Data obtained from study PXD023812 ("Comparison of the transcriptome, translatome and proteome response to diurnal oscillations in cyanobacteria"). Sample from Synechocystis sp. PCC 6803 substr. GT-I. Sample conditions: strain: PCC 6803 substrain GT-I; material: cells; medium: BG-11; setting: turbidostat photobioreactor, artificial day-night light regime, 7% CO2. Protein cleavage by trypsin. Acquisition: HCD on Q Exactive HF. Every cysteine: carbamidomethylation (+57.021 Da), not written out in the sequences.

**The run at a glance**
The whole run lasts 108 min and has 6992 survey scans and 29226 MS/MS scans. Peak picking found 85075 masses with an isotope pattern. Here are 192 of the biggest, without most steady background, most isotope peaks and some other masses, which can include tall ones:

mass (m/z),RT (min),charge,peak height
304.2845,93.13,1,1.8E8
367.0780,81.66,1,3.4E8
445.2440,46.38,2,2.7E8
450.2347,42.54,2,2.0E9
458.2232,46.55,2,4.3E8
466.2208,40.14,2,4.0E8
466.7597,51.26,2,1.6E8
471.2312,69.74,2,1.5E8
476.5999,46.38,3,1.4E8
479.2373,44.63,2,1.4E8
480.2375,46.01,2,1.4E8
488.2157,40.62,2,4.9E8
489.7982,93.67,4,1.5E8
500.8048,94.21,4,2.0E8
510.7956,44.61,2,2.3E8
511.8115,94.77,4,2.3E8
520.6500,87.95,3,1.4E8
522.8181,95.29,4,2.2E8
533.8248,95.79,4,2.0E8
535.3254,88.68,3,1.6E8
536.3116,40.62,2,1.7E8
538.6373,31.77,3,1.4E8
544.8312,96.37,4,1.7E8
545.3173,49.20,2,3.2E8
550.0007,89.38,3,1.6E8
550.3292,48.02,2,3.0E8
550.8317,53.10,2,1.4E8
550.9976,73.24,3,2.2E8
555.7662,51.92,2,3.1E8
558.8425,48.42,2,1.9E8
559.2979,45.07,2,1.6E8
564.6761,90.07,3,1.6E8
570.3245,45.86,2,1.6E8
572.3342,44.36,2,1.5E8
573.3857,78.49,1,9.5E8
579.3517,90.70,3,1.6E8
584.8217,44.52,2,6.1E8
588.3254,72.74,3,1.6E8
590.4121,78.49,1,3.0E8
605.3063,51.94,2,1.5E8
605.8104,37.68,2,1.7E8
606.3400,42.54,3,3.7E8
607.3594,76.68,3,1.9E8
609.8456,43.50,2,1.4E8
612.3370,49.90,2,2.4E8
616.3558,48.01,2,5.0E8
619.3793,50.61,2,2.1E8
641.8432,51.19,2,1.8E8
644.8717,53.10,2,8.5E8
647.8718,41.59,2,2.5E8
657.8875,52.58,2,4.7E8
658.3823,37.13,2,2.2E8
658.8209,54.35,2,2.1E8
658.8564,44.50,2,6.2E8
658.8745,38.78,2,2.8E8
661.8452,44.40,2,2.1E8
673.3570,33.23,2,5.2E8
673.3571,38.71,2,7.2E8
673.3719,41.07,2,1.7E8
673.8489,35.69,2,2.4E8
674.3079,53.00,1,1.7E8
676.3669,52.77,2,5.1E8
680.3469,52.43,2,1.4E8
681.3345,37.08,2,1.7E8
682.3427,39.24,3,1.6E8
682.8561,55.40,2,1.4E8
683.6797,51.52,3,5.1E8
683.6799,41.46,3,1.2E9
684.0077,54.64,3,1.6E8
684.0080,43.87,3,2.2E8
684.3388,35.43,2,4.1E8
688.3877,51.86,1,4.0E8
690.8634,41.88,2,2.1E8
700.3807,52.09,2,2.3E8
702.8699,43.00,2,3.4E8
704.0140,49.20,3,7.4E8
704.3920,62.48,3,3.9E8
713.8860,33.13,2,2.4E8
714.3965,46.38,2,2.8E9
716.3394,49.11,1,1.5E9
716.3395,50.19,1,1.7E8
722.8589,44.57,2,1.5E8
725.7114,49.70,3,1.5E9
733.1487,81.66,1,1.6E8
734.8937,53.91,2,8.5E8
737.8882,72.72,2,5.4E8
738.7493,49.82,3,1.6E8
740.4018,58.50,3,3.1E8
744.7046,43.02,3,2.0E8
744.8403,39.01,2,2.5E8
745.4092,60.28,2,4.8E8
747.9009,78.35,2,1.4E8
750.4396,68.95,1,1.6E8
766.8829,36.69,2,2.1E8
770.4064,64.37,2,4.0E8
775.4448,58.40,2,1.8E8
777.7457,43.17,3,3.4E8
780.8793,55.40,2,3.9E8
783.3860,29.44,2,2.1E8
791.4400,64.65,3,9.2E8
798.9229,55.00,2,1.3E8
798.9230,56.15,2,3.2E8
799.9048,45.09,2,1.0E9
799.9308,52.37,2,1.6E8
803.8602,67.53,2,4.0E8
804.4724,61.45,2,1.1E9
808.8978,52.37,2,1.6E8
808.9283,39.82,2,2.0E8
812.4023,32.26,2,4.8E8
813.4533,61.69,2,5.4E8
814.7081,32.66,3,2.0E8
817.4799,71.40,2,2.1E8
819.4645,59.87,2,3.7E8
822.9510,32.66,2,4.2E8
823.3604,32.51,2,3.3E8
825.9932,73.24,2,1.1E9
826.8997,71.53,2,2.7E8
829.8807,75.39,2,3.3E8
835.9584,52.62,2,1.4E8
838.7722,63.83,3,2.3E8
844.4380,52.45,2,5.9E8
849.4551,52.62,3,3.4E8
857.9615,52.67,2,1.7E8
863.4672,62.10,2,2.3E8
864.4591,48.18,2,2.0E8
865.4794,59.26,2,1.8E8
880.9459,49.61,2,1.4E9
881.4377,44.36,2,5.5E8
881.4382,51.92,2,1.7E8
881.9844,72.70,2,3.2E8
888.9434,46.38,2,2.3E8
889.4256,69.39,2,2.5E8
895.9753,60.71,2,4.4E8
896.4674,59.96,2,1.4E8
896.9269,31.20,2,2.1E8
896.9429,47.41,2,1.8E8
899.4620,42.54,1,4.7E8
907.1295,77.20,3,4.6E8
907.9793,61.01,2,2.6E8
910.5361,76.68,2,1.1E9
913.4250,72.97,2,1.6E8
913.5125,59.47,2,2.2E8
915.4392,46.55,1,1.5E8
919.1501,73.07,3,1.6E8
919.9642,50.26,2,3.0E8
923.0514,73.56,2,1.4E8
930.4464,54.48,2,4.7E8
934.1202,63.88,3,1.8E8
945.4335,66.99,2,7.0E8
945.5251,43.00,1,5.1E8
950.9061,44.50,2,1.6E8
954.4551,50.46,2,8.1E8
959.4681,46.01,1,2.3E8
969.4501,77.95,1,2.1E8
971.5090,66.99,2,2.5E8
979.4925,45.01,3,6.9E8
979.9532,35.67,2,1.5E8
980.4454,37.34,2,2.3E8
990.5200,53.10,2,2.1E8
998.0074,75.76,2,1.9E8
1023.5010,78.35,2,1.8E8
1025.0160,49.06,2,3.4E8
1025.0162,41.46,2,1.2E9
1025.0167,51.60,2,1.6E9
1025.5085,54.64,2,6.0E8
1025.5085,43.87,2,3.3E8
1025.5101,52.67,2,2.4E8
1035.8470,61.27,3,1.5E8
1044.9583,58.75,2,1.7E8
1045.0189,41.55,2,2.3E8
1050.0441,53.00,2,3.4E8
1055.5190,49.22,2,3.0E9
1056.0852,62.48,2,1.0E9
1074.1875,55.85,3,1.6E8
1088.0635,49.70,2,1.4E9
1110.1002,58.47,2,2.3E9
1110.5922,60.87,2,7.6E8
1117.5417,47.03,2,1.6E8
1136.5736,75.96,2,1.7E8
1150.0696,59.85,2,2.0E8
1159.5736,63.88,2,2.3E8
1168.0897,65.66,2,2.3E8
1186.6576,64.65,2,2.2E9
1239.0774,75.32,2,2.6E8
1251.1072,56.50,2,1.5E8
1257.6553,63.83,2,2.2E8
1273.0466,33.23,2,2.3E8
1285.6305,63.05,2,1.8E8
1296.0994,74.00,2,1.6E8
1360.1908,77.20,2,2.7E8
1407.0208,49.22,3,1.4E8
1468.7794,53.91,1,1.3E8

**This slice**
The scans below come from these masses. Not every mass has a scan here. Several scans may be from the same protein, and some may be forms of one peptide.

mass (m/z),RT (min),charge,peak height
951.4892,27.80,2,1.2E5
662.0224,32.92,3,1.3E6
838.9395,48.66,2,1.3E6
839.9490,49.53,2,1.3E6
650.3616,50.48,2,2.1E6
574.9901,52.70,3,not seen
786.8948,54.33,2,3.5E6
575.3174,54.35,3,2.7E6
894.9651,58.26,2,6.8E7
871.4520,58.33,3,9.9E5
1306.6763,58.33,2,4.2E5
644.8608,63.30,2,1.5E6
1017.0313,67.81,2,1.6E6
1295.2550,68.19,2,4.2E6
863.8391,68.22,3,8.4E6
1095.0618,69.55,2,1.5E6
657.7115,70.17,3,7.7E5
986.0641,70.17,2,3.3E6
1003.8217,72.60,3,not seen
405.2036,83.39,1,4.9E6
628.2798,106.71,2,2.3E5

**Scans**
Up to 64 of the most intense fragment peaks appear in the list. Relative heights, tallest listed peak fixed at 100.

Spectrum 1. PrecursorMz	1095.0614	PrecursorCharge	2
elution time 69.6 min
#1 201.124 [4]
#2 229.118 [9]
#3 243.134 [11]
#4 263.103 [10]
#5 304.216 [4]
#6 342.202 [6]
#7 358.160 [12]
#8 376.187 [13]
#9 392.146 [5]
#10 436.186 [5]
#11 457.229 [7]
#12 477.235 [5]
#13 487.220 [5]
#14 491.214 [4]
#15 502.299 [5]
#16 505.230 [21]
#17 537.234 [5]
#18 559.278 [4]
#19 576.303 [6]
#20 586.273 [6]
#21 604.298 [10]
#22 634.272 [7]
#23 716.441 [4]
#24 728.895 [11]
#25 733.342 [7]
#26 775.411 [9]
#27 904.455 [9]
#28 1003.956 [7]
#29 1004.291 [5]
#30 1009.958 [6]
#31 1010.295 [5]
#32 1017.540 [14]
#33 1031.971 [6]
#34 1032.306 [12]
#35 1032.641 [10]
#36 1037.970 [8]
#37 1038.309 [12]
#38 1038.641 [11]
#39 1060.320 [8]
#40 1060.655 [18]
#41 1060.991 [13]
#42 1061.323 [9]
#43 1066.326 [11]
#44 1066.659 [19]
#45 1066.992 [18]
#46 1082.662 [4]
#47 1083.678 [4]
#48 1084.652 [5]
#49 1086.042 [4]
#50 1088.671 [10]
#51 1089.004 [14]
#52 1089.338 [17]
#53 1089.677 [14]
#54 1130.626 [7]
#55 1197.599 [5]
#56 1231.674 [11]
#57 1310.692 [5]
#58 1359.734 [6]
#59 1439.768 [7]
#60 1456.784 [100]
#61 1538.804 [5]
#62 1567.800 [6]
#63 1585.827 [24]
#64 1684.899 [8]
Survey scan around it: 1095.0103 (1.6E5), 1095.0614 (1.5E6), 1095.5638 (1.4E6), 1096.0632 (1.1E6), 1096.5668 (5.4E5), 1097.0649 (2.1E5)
Best candidate: FDLEVEPGATILECLNQIK (confident, 99%)
Source protein: Fumarate reductase iron-sulfur subunit (sdhB, P73723)
Annotation: 201.124 is internal-DL-28, 229.118 is internal-DL, 243.134 is internal-LE, 263.103 is b2, 342.202 is internal-LEV, 358.160 is internal-DLE, 376.187 is b3, 457.229 is internal-DLEV, 477.235 is a4, 487.220 is b4-18, 502.299 is y4, 505.230 is b4, 576.303 is a5, 604.298 is b5, 728.895 is y13(2+), 733.342 is b6, 775.411 is y6, 904.455 is y7, 1017.540 is y8, 1130.626 is y9, 1231.674 is y10, 1359.734 is y12, 1439.768 is y13-17, 1456.784 is y13, 1585.827 is y14, 1684.899 is y15

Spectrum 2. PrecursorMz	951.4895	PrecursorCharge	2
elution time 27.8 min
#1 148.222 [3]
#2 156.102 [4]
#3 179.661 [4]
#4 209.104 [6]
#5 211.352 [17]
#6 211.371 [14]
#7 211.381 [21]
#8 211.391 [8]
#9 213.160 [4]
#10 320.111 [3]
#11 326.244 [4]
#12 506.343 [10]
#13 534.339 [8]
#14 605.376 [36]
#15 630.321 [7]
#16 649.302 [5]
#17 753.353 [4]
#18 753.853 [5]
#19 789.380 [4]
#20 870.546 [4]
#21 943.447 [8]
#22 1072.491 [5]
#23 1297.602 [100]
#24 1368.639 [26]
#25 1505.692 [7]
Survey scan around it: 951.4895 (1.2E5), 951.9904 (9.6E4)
Best candidate: IVLAHAPGAEPSEPSSPSR (probable, 90%)
Source protein: NarL subfamily (sll0921, P74298)
Annotation: 209.104 is internal-AH, 213.160 is b2, 326.244 is b3, 506.343 is a5, 534.339 is b5, 605.376 is b6, 630.321 is y6, 649.302 is y13(2+), 753.353 is y15(2+), 753.853 is y15(2+) iso1, 943.447 is y9, 1072.491 is y10, 1297.602 is y13, 1368.639 is y14, 1505.692 is y15

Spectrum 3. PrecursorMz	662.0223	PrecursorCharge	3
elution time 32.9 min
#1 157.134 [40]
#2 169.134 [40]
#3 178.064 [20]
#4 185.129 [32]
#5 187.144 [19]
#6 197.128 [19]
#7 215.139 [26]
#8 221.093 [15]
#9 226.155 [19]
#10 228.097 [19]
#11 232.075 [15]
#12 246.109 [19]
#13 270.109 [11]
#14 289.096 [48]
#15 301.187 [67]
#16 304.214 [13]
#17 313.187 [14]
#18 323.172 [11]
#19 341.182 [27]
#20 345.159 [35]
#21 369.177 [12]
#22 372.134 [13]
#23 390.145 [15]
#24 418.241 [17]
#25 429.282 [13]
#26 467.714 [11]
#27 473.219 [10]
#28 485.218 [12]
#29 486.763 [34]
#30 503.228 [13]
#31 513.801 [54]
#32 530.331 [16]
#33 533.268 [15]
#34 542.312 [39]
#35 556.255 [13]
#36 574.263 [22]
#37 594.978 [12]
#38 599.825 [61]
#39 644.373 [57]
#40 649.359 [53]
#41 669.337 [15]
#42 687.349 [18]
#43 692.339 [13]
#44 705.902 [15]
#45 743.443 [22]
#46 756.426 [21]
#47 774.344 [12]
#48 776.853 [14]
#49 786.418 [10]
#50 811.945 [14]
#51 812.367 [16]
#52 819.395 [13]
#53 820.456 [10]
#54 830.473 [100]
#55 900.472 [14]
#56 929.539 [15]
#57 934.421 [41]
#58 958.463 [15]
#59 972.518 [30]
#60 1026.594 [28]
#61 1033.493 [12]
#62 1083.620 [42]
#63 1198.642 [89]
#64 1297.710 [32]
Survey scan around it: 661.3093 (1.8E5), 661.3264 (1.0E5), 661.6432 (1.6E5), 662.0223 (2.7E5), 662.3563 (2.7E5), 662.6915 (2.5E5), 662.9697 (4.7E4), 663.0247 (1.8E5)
Best candidate: LACQTLVN(+0.98)GPVSVNTKPKG (confident, 99%)
Source protein: Hydrogenase component (ssl3044, P74283)
Annotation: 157.134 is a2, 169.134 is internal-PV-28, 185.129 is b2, 187.144 is internal-TL-28, 197.128 is internal-PV, 215.139 is internal-TL, 226.155 is internal-KP, 232.075 is internal-AC, 270.109 is internal-N(+0.98)GP, 289.096 is internal-CQ, 301.187 is y3, 341.182 is internal-GPVS, 345.159 is b3, 369.177 is internal-VN(+0.98)GP, 372.134 is internal-CQT-18, 390.145 is internal-CQT, 429.282 is y4, 473.219 is b4, 503.228 is internal-CQTL, 513.801 is y10(2+), 530.331 is y5, 542.312 is y11(2+), 556.255 is b5-18, 574.263 is b5, 599.825 is y12(2+), 644.373 is y6, 649.359 is y13(2+), 669.337 is b6-18, 687.349 is b6, 705.902 is y14(2+), 743.443 is y7, 756.426 is y15(2+), 786.418 is b7, 811.945 is y16-17(2+), 820.456 is y16(2+), 830.473 is y8, 900.472 is y17(2+), 929.539 is y9, 958.463 is b9, 1026.594 is y10, 1083.620 is y11, 1198.642 is y12, 1297.710 is y13

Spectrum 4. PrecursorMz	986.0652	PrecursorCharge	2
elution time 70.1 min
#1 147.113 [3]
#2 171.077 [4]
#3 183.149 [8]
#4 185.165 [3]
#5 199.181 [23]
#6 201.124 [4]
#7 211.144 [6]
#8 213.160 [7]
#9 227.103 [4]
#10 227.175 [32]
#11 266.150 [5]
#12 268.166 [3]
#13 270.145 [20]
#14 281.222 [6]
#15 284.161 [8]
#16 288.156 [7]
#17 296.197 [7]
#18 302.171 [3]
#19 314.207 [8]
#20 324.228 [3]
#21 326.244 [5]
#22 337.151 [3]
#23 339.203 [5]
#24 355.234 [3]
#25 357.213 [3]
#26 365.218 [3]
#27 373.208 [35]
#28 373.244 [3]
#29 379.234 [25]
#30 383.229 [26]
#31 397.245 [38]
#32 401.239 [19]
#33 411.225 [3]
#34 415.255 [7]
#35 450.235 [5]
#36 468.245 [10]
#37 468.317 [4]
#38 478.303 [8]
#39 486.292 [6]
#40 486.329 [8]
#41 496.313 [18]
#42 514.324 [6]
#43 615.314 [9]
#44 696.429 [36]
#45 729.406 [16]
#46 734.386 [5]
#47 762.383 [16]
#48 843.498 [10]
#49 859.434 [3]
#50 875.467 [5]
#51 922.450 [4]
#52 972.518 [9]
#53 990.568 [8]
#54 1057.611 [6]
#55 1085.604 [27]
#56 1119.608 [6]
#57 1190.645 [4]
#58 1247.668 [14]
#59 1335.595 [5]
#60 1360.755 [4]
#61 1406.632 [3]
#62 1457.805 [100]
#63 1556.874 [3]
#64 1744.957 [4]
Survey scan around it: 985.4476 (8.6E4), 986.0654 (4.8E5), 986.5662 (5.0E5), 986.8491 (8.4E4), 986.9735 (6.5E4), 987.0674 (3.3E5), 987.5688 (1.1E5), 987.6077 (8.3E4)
Best candidate: IISTVPLGAEFFPLLPEK (confident, 99%)
Source protein: Methionyl-tRNA formyltransferase (fmt, Q55163)
Annotation: 147.113 is y1, 183.149 is internal-PL-28, 199.181 is a2, 201.124 is internal-IS, 211.144 is internal-PL, 227.103 is internal-PE, 227.175 is b2, 268.166 is internal-PLG, 270.145 is internal-STV-18, 284.161 is internal-IST-18, 288.156 is internal-STV, 296.197 is b3-18, 302.171 is internal-IST, 314.207 is b3, 324.228 is internal-PLL, 339.203 is internal-PLGA, 373.208 is y3, 397.245 is b4-18, 401.239 is internal-ISTV, 415.255 is b4, 468.245 is internal-PLGAE, 486.292 is y4, 486.329 is a5, 496.313 is b5-18, 514.324 is b5, 615.314 is internal-PLGAEF, 696.429 is y6, 729.406 is y13(2+), 843.498 is y7, 990.568 is y8, 1119.608 is y9, 1190.645 is y10, 1247.668 is y11, 1360.755 is y12, 1457.805 is y13, 1556.874 is y14, 1744.957 is y16

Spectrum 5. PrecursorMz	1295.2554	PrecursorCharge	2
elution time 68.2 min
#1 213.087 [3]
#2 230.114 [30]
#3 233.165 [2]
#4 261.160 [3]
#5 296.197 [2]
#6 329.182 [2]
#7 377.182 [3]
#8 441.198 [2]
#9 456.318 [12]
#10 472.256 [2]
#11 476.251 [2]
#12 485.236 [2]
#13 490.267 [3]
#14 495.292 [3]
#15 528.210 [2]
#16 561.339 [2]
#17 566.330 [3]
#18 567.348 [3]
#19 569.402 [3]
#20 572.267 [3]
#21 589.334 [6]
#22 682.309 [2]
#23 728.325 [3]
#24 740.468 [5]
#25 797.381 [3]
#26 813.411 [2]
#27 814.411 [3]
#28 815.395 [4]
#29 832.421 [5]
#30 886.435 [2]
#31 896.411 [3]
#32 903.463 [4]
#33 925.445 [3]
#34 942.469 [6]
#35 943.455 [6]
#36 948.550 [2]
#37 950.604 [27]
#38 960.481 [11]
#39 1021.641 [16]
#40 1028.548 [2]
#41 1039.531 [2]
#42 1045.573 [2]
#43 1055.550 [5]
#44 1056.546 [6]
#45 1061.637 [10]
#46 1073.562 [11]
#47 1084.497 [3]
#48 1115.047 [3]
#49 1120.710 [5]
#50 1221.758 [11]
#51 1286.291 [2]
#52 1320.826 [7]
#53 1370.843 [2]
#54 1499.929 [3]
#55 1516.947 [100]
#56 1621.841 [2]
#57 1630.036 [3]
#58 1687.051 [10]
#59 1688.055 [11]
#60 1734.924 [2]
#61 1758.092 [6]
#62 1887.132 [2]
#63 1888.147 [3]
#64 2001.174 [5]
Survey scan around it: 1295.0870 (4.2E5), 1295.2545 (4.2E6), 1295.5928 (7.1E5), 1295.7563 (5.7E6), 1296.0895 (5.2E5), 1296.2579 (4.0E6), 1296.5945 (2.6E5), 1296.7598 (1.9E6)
Best candidate: LFTQVNEAGIPVVTVAPLGNLPVIK (confident, 99%)
Source protein: Fumarate reductase iron-sulfur subunit (sdhB, P73723)
Annotation: 230.114 is internal-TQ, 233.165 is a2, 261.160 is b2, 296.197 is internal-PVV, 329.182 is internal-TQV, 377.182 is internal-FTQ, 456.318 is y4, 472.256 is b4-18, 476.251 is internal-FTQV, 490.267 is b4, 495.292 is internal-PLGNL, 561.339 is a5, 567.348 is internal-PVVTVA, 569.402 is y5, 589.334 is b5, 740.468 is y7, 814.411 is b7-18, 815.395 is b7-17, 832.421 is b7, 886.435 is b8-17, 903.463 is b8, 942.469 is b9-18, 943.455 is b9-17, 950.604 is y9, 960.481 is b9, 1021.641 is y10, 1045.573 is a10, 1055.550 is b10-18, 1056.546 is b10-17, 1073.562 is b10, 1120.710 is y11, 1221.758 is y12, 1320.826 is y13, 1499.929 is y15-17, 1516.947 is y15, 1630.036 is y16, 1687.051 is y17, 1688.055 is y17 iso1, 1758.092 is y18, 1887.132 is y19, 1888.147 is y19 iso1, 2001.174 is y20

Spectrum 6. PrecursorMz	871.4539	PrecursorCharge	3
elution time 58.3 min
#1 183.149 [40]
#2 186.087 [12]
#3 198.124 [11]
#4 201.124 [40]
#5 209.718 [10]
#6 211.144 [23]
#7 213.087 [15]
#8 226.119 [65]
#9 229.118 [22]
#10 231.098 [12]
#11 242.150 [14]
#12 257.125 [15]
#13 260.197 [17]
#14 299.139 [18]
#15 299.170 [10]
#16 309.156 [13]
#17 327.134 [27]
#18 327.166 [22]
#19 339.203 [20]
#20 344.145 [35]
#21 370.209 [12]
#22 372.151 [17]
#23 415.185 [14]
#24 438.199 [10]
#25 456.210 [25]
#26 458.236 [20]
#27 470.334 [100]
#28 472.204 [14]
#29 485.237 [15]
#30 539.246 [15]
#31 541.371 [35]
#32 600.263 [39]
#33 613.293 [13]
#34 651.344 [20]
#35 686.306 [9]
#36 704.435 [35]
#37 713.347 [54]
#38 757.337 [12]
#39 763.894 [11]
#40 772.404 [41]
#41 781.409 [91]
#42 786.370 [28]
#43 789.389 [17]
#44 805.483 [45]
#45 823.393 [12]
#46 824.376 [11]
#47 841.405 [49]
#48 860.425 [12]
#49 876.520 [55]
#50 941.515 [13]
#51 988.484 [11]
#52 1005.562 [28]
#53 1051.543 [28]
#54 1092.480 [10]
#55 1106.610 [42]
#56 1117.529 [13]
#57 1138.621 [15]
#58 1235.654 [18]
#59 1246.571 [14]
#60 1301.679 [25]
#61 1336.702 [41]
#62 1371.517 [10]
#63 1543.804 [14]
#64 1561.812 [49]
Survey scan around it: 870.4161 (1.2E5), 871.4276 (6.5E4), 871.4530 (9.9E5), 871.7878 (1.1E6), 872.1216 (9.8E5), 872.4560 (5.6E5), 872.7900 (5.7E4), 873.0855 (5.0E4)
Best candidate: DLDAGQLQPIPQTETEATYAPLLK (confident, 99%)
Source protein: Methionyl-tRNA formyltransferase (fmt, Q55163)
Annotation: 183.149 is internal-PI-28, 186.087 is internal-GQ, 198.124 is internal-QP-28, 201.124 is a2, 211.144 is internal-PI, 213.087 is internal-TE-18, 226.119 is internal-QP, 229.118 is b2, 231.098 is internal-TE, 242.150 is internal-QL, 257.125 is internal-AGQ, 260.197 is y2, 299.170 is internal-GQL, 309.156 is internal-PQT-18, 327.166 is internal-PQT, 339.203 is internal-LQP, 344.145 is b3, 370.209 is internal-QLQ, 372.151 is internal-DAGQ, 415.185 is b4, 456.210 is internal-PQTE, 470.334 is y4, 472.204 is b5, 541.371 is y5, 600.263 is b6, 704.435 is y6, 713.347 is b7, 772.404 is y14-18(2+), 781.409 is y14(2+), 805.483 is y7, 823.393 is b8-18, 824.376 is b8-17, 841.405 is b8, 876.520 is y8, 1005.562 is y9, 1051.543 is b10, 1106.610 is y10, 1235.654 is y11, 1336.702 is y12, 1543.804 is y14-18, 1561.812 is y14

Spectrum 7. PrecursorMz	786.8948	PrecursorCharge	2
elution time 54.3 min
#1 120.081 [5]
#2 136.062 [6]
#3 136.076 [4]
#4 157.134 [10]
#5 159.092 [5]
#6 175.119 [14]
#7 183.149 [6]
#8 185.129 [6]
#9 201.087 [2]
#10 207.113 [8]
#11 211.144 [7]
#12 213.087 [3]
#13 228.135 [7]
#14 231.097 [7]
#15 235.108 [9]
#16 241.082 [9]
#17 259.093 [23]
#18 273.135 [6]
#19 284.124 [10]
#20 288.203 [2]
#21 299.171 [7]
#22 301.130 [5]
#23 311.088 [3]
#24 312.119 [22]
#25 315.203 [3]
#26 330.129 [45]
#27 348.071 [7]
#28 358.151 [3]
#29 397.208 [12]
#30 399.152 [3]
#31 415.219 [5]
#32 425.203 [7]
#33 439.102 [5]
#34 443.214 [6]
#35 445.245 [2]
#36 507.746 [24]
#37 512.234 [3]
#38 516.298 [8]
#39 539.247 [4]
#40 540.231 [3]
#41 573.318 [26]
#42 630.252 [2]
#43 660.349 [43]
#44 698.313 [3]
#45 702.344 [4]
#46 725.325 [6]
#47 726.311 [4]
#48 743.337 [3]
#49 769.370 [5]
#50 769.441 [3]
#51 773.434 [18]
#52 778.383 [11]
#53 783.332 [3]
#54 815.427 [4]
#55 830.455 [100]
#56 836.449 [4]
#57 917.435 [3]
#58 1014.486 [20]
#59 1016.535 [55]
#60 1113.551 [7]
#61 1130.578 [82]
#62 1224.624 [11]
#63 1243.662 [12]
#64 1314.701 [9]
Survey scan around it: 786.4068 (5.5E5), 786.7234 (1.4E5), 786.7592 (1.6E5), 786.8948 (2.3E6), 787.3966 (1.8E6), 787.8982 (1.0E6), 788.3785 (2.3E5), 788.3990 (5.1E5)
Best candidate: EEAINWGLSGPMLR (confident, 99%)
Source protein: NAD(P)H-quinone oxidoreductase subunit H (ndhH, P27724)
Annotation: 157.134 is internal-AI-28, 159.092 is imm(W), 175.119 is y1, 185.129 is internal-AI, 201.087 is internal-EA, 228.135 is internal-IN, 231.097 is a2, 241.082 is b2-18, 259.093 is b2, 273.135 is internal-NW-28, 288.203 is y2, 299.171 is internal-AIN, 301.130 is internal-NW, 312.119 is b3-18, 330.129 is b3, 358.151 is internal-NWG, 415.219 is a4, 425.203 is b4-18, 443.214 is b4, 516.298 is y4, 539.247 is b5-18, 540.231 is b5-17, 573.318 is y5, 660.349 is y6, 725.325 is b6-18, 726.311 is b6-17, 743.337 is b6, 773.434 is y7, 778.383 is precursor-17(2+), 783.332 is b7-17, 830.455 is y8, 1016.535 is y9, 1113.551 is y10-17, 1130.578 is y10, 1243.662 is y11, 1314.701 is y12

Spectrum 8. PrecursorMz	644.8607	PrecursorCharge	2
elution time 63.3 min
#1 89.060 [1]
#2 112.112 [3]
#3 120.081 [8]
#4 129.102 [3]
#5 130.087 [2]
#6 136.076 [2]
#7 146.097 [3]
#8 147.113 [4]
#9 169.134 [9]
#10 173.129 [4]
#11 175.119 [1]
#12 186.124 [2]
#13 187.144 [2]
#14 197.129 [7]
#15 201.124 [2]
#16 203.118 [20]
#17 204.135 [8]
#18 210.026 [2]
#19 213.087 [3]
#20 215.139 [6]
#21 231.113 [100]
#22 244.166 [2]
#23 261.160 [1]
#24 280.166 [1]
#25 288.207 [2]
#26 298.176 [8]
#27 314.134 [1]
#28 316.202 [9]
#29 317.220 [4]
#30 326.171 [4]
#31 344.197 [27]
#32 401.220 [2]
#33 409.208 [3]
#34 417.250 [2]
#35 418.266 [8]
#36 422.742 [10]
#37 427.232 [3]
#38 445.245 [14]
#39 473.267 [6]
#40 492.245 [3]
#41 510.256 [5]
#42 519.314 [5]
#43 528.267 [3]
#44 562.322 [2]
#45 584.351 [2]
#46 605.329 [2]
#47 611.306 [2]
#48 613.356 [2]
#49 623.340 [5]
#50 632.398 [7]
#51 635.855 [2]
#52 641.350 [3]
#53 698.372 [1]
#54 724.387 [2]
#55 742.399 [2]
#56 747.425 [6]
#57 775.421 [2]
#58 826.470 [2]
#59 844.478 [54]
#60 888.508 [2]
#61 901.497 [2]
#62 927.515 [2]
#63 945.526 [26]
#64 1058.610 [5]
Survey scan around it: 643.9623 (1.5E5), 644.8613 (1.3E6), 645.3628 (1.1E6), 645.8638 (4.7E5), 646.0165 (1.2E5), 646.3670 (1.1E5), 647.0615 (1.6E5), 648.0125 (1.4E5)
Best candidate: no peptide assigned

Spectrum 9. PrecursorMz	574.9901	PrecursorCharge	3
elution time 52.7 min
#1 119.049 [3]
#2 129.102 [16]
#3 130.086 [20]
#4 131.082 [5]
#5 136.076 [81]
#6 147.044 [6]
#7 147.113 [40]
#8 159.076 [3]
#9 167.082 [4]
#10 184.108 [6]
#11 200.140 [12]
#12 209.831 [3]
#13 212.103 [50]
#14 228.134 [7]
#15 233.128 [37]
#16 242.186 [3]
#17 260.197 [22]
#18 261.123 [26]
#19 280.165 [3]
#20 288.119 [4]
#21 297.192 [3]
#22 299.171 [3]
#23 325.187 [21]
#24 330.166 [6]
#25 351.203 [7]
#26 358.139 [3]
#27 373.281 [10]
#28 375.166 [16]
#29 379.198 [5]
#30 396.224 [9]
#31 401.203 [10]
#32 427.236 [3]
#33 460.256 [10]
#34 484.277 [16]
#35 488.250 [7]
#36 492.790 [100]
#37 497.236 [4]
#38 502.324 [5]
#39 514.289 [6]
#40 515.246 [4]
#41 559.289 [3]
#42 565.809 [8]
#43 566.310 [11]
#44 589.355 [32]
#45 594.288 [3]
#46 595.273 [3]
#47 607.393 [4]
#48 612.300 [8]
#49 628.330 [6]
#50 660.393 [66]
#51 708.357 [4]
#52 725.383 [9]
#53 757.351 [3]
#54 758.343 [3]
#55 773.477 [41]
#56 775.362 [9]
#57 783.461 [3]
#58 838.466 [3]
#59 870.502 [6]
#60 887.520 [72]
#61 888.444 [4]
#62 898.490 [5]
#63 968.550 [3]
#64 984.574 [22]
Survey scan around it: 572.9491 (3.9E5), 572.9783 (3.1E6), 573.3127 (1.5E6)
Best candidate: SADFNNLQILPHILK (probable, 90%)
Source protein: NAD(P)H-quinone oxidoreductase subunit H (ndhH, P27724)
Annotation: 129.102 is y1-18, 130.086 is y1-17, 131.082 is a2, 147.113 is y1, 159.076 is b2, 242.186 is y2-18, 260.197 is y2, 373.281 is y3, 607.393 is y5

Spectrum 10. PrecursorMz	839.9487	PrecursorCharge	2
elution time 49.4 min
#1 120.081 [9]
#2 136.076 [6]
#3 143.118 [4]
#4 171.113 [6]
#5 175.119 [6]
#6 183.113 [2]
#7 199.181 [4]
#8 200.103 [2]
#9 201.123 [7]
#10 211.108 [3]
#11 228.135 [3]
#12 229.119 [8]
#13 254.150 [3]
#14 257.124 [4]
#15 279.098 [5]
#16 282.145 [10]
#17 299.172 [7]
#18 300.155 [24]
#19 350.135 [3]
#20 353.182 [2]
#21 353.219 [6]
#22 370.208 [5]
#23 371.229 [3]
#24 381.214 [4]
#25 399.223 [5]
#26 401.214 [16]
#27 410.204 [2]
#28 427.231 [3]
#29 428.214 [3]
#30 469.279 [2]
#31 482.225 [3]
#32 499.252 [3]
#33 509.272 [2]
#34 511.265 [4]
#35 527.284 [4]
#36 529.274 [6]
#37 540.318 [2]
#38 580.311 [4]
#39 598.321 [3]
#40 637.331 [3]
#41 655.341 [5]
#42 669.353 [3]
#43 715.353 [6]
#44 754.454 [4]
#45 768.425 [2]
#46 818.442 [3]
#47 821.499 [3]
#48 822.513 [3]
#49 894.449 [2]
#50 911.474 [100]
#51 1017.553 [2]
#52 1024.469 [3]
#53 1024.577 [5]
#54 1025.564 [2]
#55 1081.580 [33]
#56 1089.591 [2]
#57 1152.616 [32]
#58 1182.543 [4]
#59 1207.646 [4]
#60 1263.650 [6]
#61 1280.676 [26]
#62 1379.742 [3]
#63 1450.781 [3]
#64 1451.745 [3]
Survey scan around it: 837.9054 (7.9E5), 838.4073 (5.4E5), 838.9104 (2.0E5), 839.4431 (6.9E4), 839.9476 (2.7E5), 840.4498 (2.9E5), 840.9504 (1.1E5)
Best candidate: EVAVQAGIPVWQPER (confident, 99%)
Source protein: Methionyl-tRNA formyltransferase (fmt, Q55163)
Annotation: 143.118 is internal-VA-28, 171.113 is internal-VA, 175.119 is y1, 200.103 is internal-QA, 201.123 is a2, 211.108 is b2-18, 228.135 is internal-VQ, 229.119 is b2, 257.124 is internal-QAG, 282.145 is b3-18, 299.172 is internal-AVQ, 300.155 is b3, 370.208 is internal-AVQA, 371.229 is a4, 381.214 is b4-18, 399.223 is b4, 401.214 is y3, 509.272 is b5-18, 511.265 is y4-18, 527.284 is b5, 529.274 is y4, 580.311 is b6-18, 598.321 is b6, 637.331 is b7-18, 655.341 is b7, 715.353 is y5, 768.425 is b8, 894.449 is y7-17, 911.474 is y7, 1081.580 is y9, 1152.616 is y10, 1263.650 is y11-17, 1280.676 is y11, 1379.742 is y12, 1450.781 is y13

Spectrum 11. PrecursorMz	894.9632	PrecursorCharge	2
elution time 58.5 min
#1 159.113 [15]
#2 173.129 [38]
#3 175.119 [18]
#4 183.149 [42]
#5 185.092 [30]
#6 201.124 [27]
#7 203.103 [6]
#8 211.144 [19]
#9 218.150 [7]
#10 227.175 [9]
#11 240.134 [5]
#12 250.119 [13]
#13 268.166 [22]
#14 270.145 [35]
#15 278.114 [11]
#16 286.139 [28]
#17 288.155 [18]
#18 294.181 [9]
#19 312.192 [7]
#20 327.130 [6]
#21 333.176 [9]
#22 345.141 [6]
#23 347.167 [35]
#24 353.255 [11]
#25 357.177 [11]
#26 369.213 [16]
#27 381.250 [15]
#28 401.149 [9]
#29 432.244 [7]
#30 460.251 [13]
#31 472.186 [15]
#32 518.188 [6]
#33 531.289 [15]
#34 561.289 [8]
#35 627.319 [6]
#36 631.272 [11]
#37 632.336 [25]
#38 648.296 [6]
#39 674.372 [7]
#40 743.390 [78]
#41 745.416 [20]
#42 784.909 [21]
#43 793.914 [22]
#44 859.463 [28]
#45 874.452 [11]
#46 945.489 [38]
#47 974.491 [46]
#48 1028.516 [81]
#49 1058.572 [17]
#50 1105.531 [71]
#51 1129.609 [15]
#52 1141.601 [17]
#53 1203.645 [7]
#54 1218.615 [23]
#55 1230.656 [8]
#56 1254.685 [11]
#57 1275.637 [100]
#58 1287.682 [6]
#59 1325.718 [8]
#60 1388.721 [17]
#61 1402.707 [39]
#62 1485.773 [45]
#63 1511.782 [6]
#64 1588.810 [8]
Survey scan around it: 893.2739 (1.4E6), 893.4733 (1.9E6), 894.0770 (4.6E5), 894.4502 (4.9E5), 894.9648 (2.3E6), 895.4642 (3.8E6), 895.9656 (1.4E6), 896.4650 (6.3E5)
Best candidate: TTTPIGLMDNLTAIGDR (confident, 99%)
Source protein: Methionyl-tRNA formyltransferase (fmt, Q55163)
Annotation: 175.119 is y1, 183.149 is internal-PI-28, 185.092 is b2-18, 203.103 is b2, 211.144 is internal-PI, 268.166 is internal-PIG, 286.139 is b3-18, 294.181 is internal-TPI-18, 312.192 is internal-TPI, 347.167 is y3, 357.177 is internal-AIGD, 369.213 is internal-TPIG, 381.250 is internal-PIGL, 460.251 is y4, 531.289 is y5, 627.319 is internal-PIGLMD, 632.336 is y6, 743.390 is y14(2+), 745.416 is y7, 784.909 is y15-18(2+), 793.914 is y15(2+), 859.463 is y8, 974.491 is y9, 1105.531 is y10, 1218.615 is y11, 1275.637 is y12, 1388.721 is y13, 1485.773 is y14

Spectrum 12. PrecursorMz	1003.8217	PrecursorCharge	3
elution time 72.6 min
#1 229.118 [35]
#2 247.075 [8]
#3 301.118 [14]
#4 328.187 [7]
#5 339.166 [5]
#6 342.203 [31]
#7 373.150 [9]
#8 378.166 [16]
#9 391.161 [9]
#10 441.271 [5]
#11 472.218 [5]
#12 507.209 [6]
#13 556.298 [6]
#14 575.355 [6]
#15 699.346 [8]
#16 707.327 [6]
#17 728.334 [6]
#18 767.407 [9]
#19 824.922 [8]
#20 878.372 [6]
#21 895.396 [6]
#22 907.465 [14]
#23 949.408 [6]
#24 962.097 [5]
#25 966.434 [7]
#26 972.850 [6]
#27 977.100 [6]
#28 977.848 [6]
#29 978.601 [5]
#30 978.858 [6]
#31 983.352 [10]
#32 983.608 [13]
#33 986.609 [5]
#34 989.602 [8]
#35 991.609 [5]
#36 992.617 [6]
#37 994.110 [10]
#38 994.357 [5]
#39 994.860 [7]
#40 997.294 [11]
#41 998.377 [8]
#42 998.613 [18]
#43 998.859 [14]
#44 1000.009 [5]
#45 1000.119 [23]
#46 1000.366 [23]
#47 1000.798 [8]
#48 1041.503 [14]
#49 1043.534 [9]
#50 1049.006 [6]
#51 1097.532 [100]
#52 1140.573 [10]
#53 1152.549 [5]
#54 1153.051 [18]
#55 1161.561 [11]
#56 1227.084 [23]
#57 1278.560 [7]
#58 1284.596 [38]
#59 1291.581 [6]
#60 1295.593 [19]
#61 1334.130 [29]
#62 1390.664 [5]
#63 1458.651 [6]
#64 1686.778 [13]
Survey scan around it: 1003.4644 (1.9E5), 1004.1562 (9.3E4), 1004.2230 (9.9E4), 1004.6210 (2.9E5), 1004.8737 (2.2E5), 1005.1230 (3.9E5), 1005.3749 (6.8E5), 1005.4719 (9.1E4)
Best candidate: DLIVDMQPFWDDLERVEPYVSTQGR selected as M+1 (probable, 90%)
Source protein: Fumarate reductase iron-sulfur subunit (sdhB, P73723)
Annotation: 229.118 is b2, 247.075 is internal-DM, 328.187 is internal-IVD, 342.203 is b3, 441.271 is b4, 556.298 is b5, 767.407 is y13(2+), 824.922 is y14(2+), 907.465 is y8, 1041.503 is b9-18, 1049.006 is y17(2+), 1097.532 is y18(2+), 1152.549 is y19-18(2+), 1153.051 is y19-17(2+), 1161.561 is y19(2+), 1227.084 is y20(2+), 1284.596 is y21(2+), 1334.130 is y22(2+), 1390.664 is y23(2+)

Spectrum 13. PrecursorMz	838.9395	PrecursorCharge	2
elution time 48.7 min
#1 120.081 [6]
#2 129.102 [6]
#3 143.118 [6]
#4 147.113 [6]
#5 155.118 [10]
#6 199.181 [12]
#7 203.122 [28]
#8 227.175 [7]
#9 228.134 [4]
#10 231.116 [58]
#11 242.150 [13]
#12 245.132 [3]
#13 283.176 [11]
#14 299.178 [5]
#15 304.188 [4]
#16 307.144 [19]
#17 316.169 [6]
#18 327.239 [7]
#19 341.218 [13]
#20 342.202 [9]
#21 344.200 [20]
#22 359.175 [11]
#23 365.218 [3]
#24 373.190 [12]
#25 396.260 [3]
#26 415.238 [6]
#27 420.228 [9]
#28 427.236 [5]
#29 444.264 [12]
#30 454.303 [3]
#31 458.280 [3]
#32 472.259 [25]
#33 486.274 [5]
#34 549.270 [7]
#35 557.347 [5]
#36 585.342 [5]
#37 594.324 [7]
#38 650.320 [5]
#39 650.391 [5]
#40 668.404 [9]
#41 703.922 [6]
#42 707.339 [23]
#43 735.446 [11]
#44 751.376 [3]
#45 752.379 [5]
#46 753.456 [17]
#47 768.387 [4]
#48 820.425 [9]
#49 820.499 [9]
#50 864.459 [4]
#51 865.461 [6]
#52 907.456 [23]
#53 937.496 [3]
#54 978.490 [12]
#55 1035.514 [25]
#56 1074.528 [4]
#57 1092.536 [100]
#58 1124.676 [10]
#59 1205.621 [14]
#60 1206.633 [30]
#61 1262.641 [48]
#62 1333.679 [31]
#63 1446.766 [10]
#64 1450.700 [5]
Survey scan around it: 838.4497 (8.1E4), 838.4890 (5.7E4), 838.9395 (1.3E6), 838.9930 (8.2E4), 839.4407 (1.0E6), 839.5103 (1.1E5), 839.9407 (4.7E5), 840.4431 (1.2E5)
Best candidate: VMIAGIGGASLGTEICK (confident, 99%)
Source protein: Slr1616 protein (slr1616, P72894)
Annotation: 129.102 is y1-18, 147.113 is y1, 203.122 is a2, 228.134 is internal-GIG, 231.116 is b2, 242.150 is internal-IAG, 245.132 is internal-MI, 307.144 is y2, 316.169 is internal-MIA, 344.200 is b3, 373.190 is internal-MIAG, 415.238 is b4, 420.228 is y3, 444.264 is a5, 472.259 is b5, 549.270 is y4, 557.347 is a6, 585.342 is b6, 650.320 is y5, 707.339 is y6, 820.425 is y7, 907.456 is y8, 978.490 is y9, 1035.514 is y10, 1074.528 is y11-18, 1092.536 is y11, 1205.621 is y12, 1262.641 is y13, 1333.679 is y14, 1446.766 is y15

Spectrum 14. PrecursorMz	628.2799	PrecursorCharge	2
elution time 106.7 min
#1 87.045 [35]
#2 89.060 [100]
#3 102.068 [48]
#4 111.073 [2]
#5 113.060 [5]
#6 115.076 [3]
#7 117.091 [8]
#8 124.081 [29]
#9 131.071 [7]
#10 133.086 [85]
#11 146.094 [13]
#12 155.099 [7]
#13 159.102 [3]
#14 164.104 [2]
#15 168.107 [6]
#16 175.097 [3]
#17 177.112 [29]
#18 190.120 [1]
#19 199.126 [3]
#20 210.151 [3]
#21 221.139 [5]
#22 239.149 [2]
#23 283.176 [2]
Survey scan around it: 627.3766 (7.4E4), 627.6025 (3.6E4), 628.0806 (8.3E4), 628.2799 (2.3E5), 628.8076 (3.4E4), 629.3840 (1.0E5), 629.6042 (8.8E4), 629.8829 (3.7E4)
Best candidate: no confident match

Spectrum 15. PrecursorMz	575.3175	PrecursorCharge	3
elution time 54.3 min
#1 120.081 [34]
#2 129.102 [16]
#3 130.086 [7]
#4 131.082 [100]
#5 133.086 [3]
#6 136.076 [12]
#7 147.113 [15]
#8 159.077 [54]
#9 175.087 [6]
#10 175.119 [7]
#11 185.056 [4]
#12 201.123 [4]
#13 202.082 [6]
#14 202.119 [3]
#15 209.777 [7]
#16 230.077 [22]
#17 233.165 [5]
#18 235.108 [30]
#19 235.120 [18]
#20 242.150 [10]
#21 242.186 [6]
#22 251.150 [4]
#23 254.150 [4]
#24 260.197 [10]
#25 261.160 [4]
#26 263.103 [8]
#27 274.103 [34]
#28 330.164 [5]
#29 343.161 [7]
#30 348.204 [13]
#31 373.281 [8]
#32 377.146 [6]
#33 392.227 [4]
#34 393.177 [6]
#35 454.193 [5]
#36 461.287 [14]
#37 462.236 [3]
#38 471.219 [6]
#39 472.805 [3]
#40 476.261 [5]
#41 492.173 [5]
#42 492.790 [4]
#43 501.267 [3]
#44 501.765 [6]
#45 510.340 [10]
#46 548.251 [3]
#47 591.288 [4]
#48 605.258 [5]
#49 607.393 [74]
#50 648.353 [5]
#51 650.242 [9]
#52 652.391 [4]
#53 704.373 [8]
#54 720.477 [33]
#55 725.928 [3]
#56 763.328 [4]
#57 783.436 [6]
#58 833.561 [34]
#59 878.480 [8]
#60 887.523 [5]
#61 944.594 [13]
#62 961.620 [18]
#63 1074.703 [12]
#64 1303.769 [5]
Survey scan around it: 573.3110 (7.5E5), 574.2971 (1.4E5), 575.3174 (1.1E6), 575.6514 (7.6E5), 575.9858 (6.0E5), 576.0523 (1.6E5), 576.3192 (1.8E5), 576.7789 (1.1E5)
Relative to scan 9, the neutral mass is about 0.98 Da heavier. Recurring here: scan 9's b2, y1, y2, y3 and y5.
Best candidate: SADFN(+0.98)NLQILPHILK (possible, 60%); else SADFNN(+0.98)LQILPHILK (possible, 40%)
The peaks do not settle the modification site.
Source protein: NAD(P)H-quinone oxidoreductase subunit H (ndhH, P27724)
Annotation under the best match: 120.081 is imm(F), 129.102 is y1-18, 130.086 is y1-17, 131.082 is a2, 147.113 is y1, 159.077 is b2, 202.082 is internal-N(+0.98)N-28, 230.077 is internal-N(+0.98)N, 235.108 is internal-DF-28, 235.120 is internal-PH, 242.150 is internal-LQ, 242.186 is y2-18, 251.150 is internal-HI, 260.197 is y2, 263.103 is internal-DF, 274.103 is b3, 343.161 is internal-N(+0.98)NL, 348.204 is internal-LPH, 373.281 is y3, 377.146 is internal-FN(+0.98)N, 461.287 is internal-ILPH, 471.219 is internal-N(+0.98)NLQ, 472.805 is y8-17(2+), 492.173 is internal-DFN(+0.98)N, 510.340 is y4, 607.393 is y5, 650.242 is b6, 652.391 is y11(2+), 720.477 is y6, 725.928 is y12(2+), 763.328 is b7, 783.436 is y13(2+), 833.561 is y7, 944.594 is y8-17, 961.620 is y8, 1074.703 is y9, 1303.769 is y11

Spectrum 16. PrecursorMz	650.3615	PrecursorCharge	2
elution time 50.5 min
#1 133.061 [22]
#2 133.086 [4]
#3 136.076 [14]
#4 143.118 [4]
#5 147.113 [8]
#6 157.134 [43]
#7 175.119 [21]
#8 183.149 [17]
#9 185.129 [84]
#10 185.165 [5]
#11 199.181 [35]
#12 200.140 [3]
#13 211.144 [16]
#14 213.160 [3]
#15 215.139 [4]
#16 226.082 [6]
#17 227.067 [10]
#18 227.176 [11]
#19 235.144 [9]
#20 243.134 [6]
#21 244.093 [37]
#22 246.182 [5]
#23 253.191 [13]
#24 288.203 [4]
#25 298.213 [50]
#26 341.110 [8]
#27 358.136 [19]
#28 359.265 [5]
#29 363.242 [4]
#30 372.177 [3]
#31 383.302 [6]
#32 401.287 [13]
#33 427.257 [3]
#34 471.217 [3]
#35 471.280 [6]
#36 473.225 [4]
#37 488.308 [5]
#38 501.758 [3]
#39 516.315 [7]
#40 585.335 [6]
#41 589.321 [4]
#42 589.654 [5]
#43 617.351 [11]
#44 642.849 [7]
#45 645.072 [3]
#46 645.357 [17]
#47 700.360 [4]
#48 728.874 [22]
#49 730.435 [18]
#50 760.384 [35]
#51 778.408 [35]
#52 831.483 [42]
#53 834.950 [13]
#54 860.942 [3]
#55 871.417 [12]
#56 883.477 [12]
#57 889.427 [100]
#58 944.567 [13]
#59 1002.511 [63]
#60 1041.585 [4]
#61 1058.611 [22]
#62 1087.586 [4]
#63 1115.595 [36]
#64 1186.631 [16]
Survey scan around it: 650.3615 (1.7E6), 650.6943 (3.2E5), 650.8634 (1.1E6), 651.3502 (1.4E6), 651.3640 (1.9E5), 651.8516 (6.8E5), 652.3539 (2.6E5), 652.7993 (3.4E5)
Best candidate: IALIEDEDLIR (confident, 99%)
Source protein: NarL subfamily (sll0921, P74298)
Annotation: 157.134 is a2, 175.119 is y1, 185.129 is b2, 199.181 is internal-LI-28, 215.139 is internal-IE-28, 227.176 is internal-LI, 243.134 is internal-IE, 288.203 is y2, 298.213 is b3, 401.287 is y3, 427.257 is internal-ALIE, 501.758 is y8(2+), 516.315 is y4, 645.357 is y5, 760.384 is y6, 871.417 is y7-18, 889.427 is y7, 1002.511 is y8, 1115.595 is y9, 1186.631 is y10

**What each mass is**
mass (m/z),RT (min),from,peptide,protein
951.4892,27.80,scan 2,IVLAHAPGAEPSEPSSPSR,NarL subfamily (P74298)
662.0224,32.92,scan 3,LACQTLVN(+0.98)GPVSVNTKPKG,Hydrogenase component (P74283)
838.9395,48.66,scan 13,VMIAGIGGASLGTEICK,Slr1616 protein (P72894)
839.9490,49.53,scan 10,EVAVQAGIPVWQPER,fmt
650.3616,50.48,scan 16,IALIEDEDLIR,NarL subfamily (P74298)
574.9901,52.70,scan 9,SADFNNLQILPHILK,ndhH
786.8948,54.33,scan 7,EEAINWGLSGPMLR,ndhH
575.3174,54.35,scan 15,SADFN(+0.98)NLQILPHILK (site uncertain),ndhH
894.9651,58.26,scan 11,TTTPIGLMDNLTAIGDR,fmt
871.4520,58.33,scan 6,DLDAGQLQPIPQTETEATYAPLLK,fmt
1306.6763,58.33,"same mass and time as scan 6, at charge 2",DLDAGQLQPIPQTETEATYAPLLK,fmt
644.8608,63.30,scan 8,unlabelled,-
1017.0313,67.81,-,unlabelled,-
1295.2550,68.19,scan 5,LFTQVNEAGIPVVTVAPLGNLPVIK,sdhB
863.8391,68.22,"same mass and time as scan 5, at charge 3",LFTQVNEAGIPVVTVAPLGNLPVIK,sdhB
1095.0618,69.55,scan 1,FDLEVEPGATILECLNQIK,sdhB
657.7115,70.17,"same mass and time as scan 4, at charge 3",IISTVPLGAEFFPLLPEK,fmt
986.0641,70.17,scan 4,IISTVPLGAEFFPLLPEK,fmt
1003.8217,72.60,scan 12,DLIVDMQPFWDDLERVEPYVSTQGR selected as M+1,sdhB
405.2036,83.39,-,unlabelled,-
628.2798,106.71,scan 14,unlabelled,-

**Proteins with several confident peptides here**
- Scans 1, 5 and 12: 3 peptides of Fumarate reductase iron-sulfur subunit (sdhB, P73723). These scans cover residues 21-39 and 82-131 of its 331 residues.
- Scans 2 and 16: 2 peptides of NarL subfamily (sll0921, P74298). These scans cover residues 6-16 and 136-154 of its 222 residues.
- Scans 4, 6, 10 and 11: 4 peptides of Methionyl-tRNA formyltransferase (fmt, Q55163). These scans cover residues 52-66, 154-170, 185-208 and 245-262 of its 330 residues.
- Scans 7, 9 and 15: 2 peptides of NAD(P)H-quinone oxidoreductase subunit H (ndhH, P27724). These scans cover residues 213-226 and 357-371 of its 394 residues.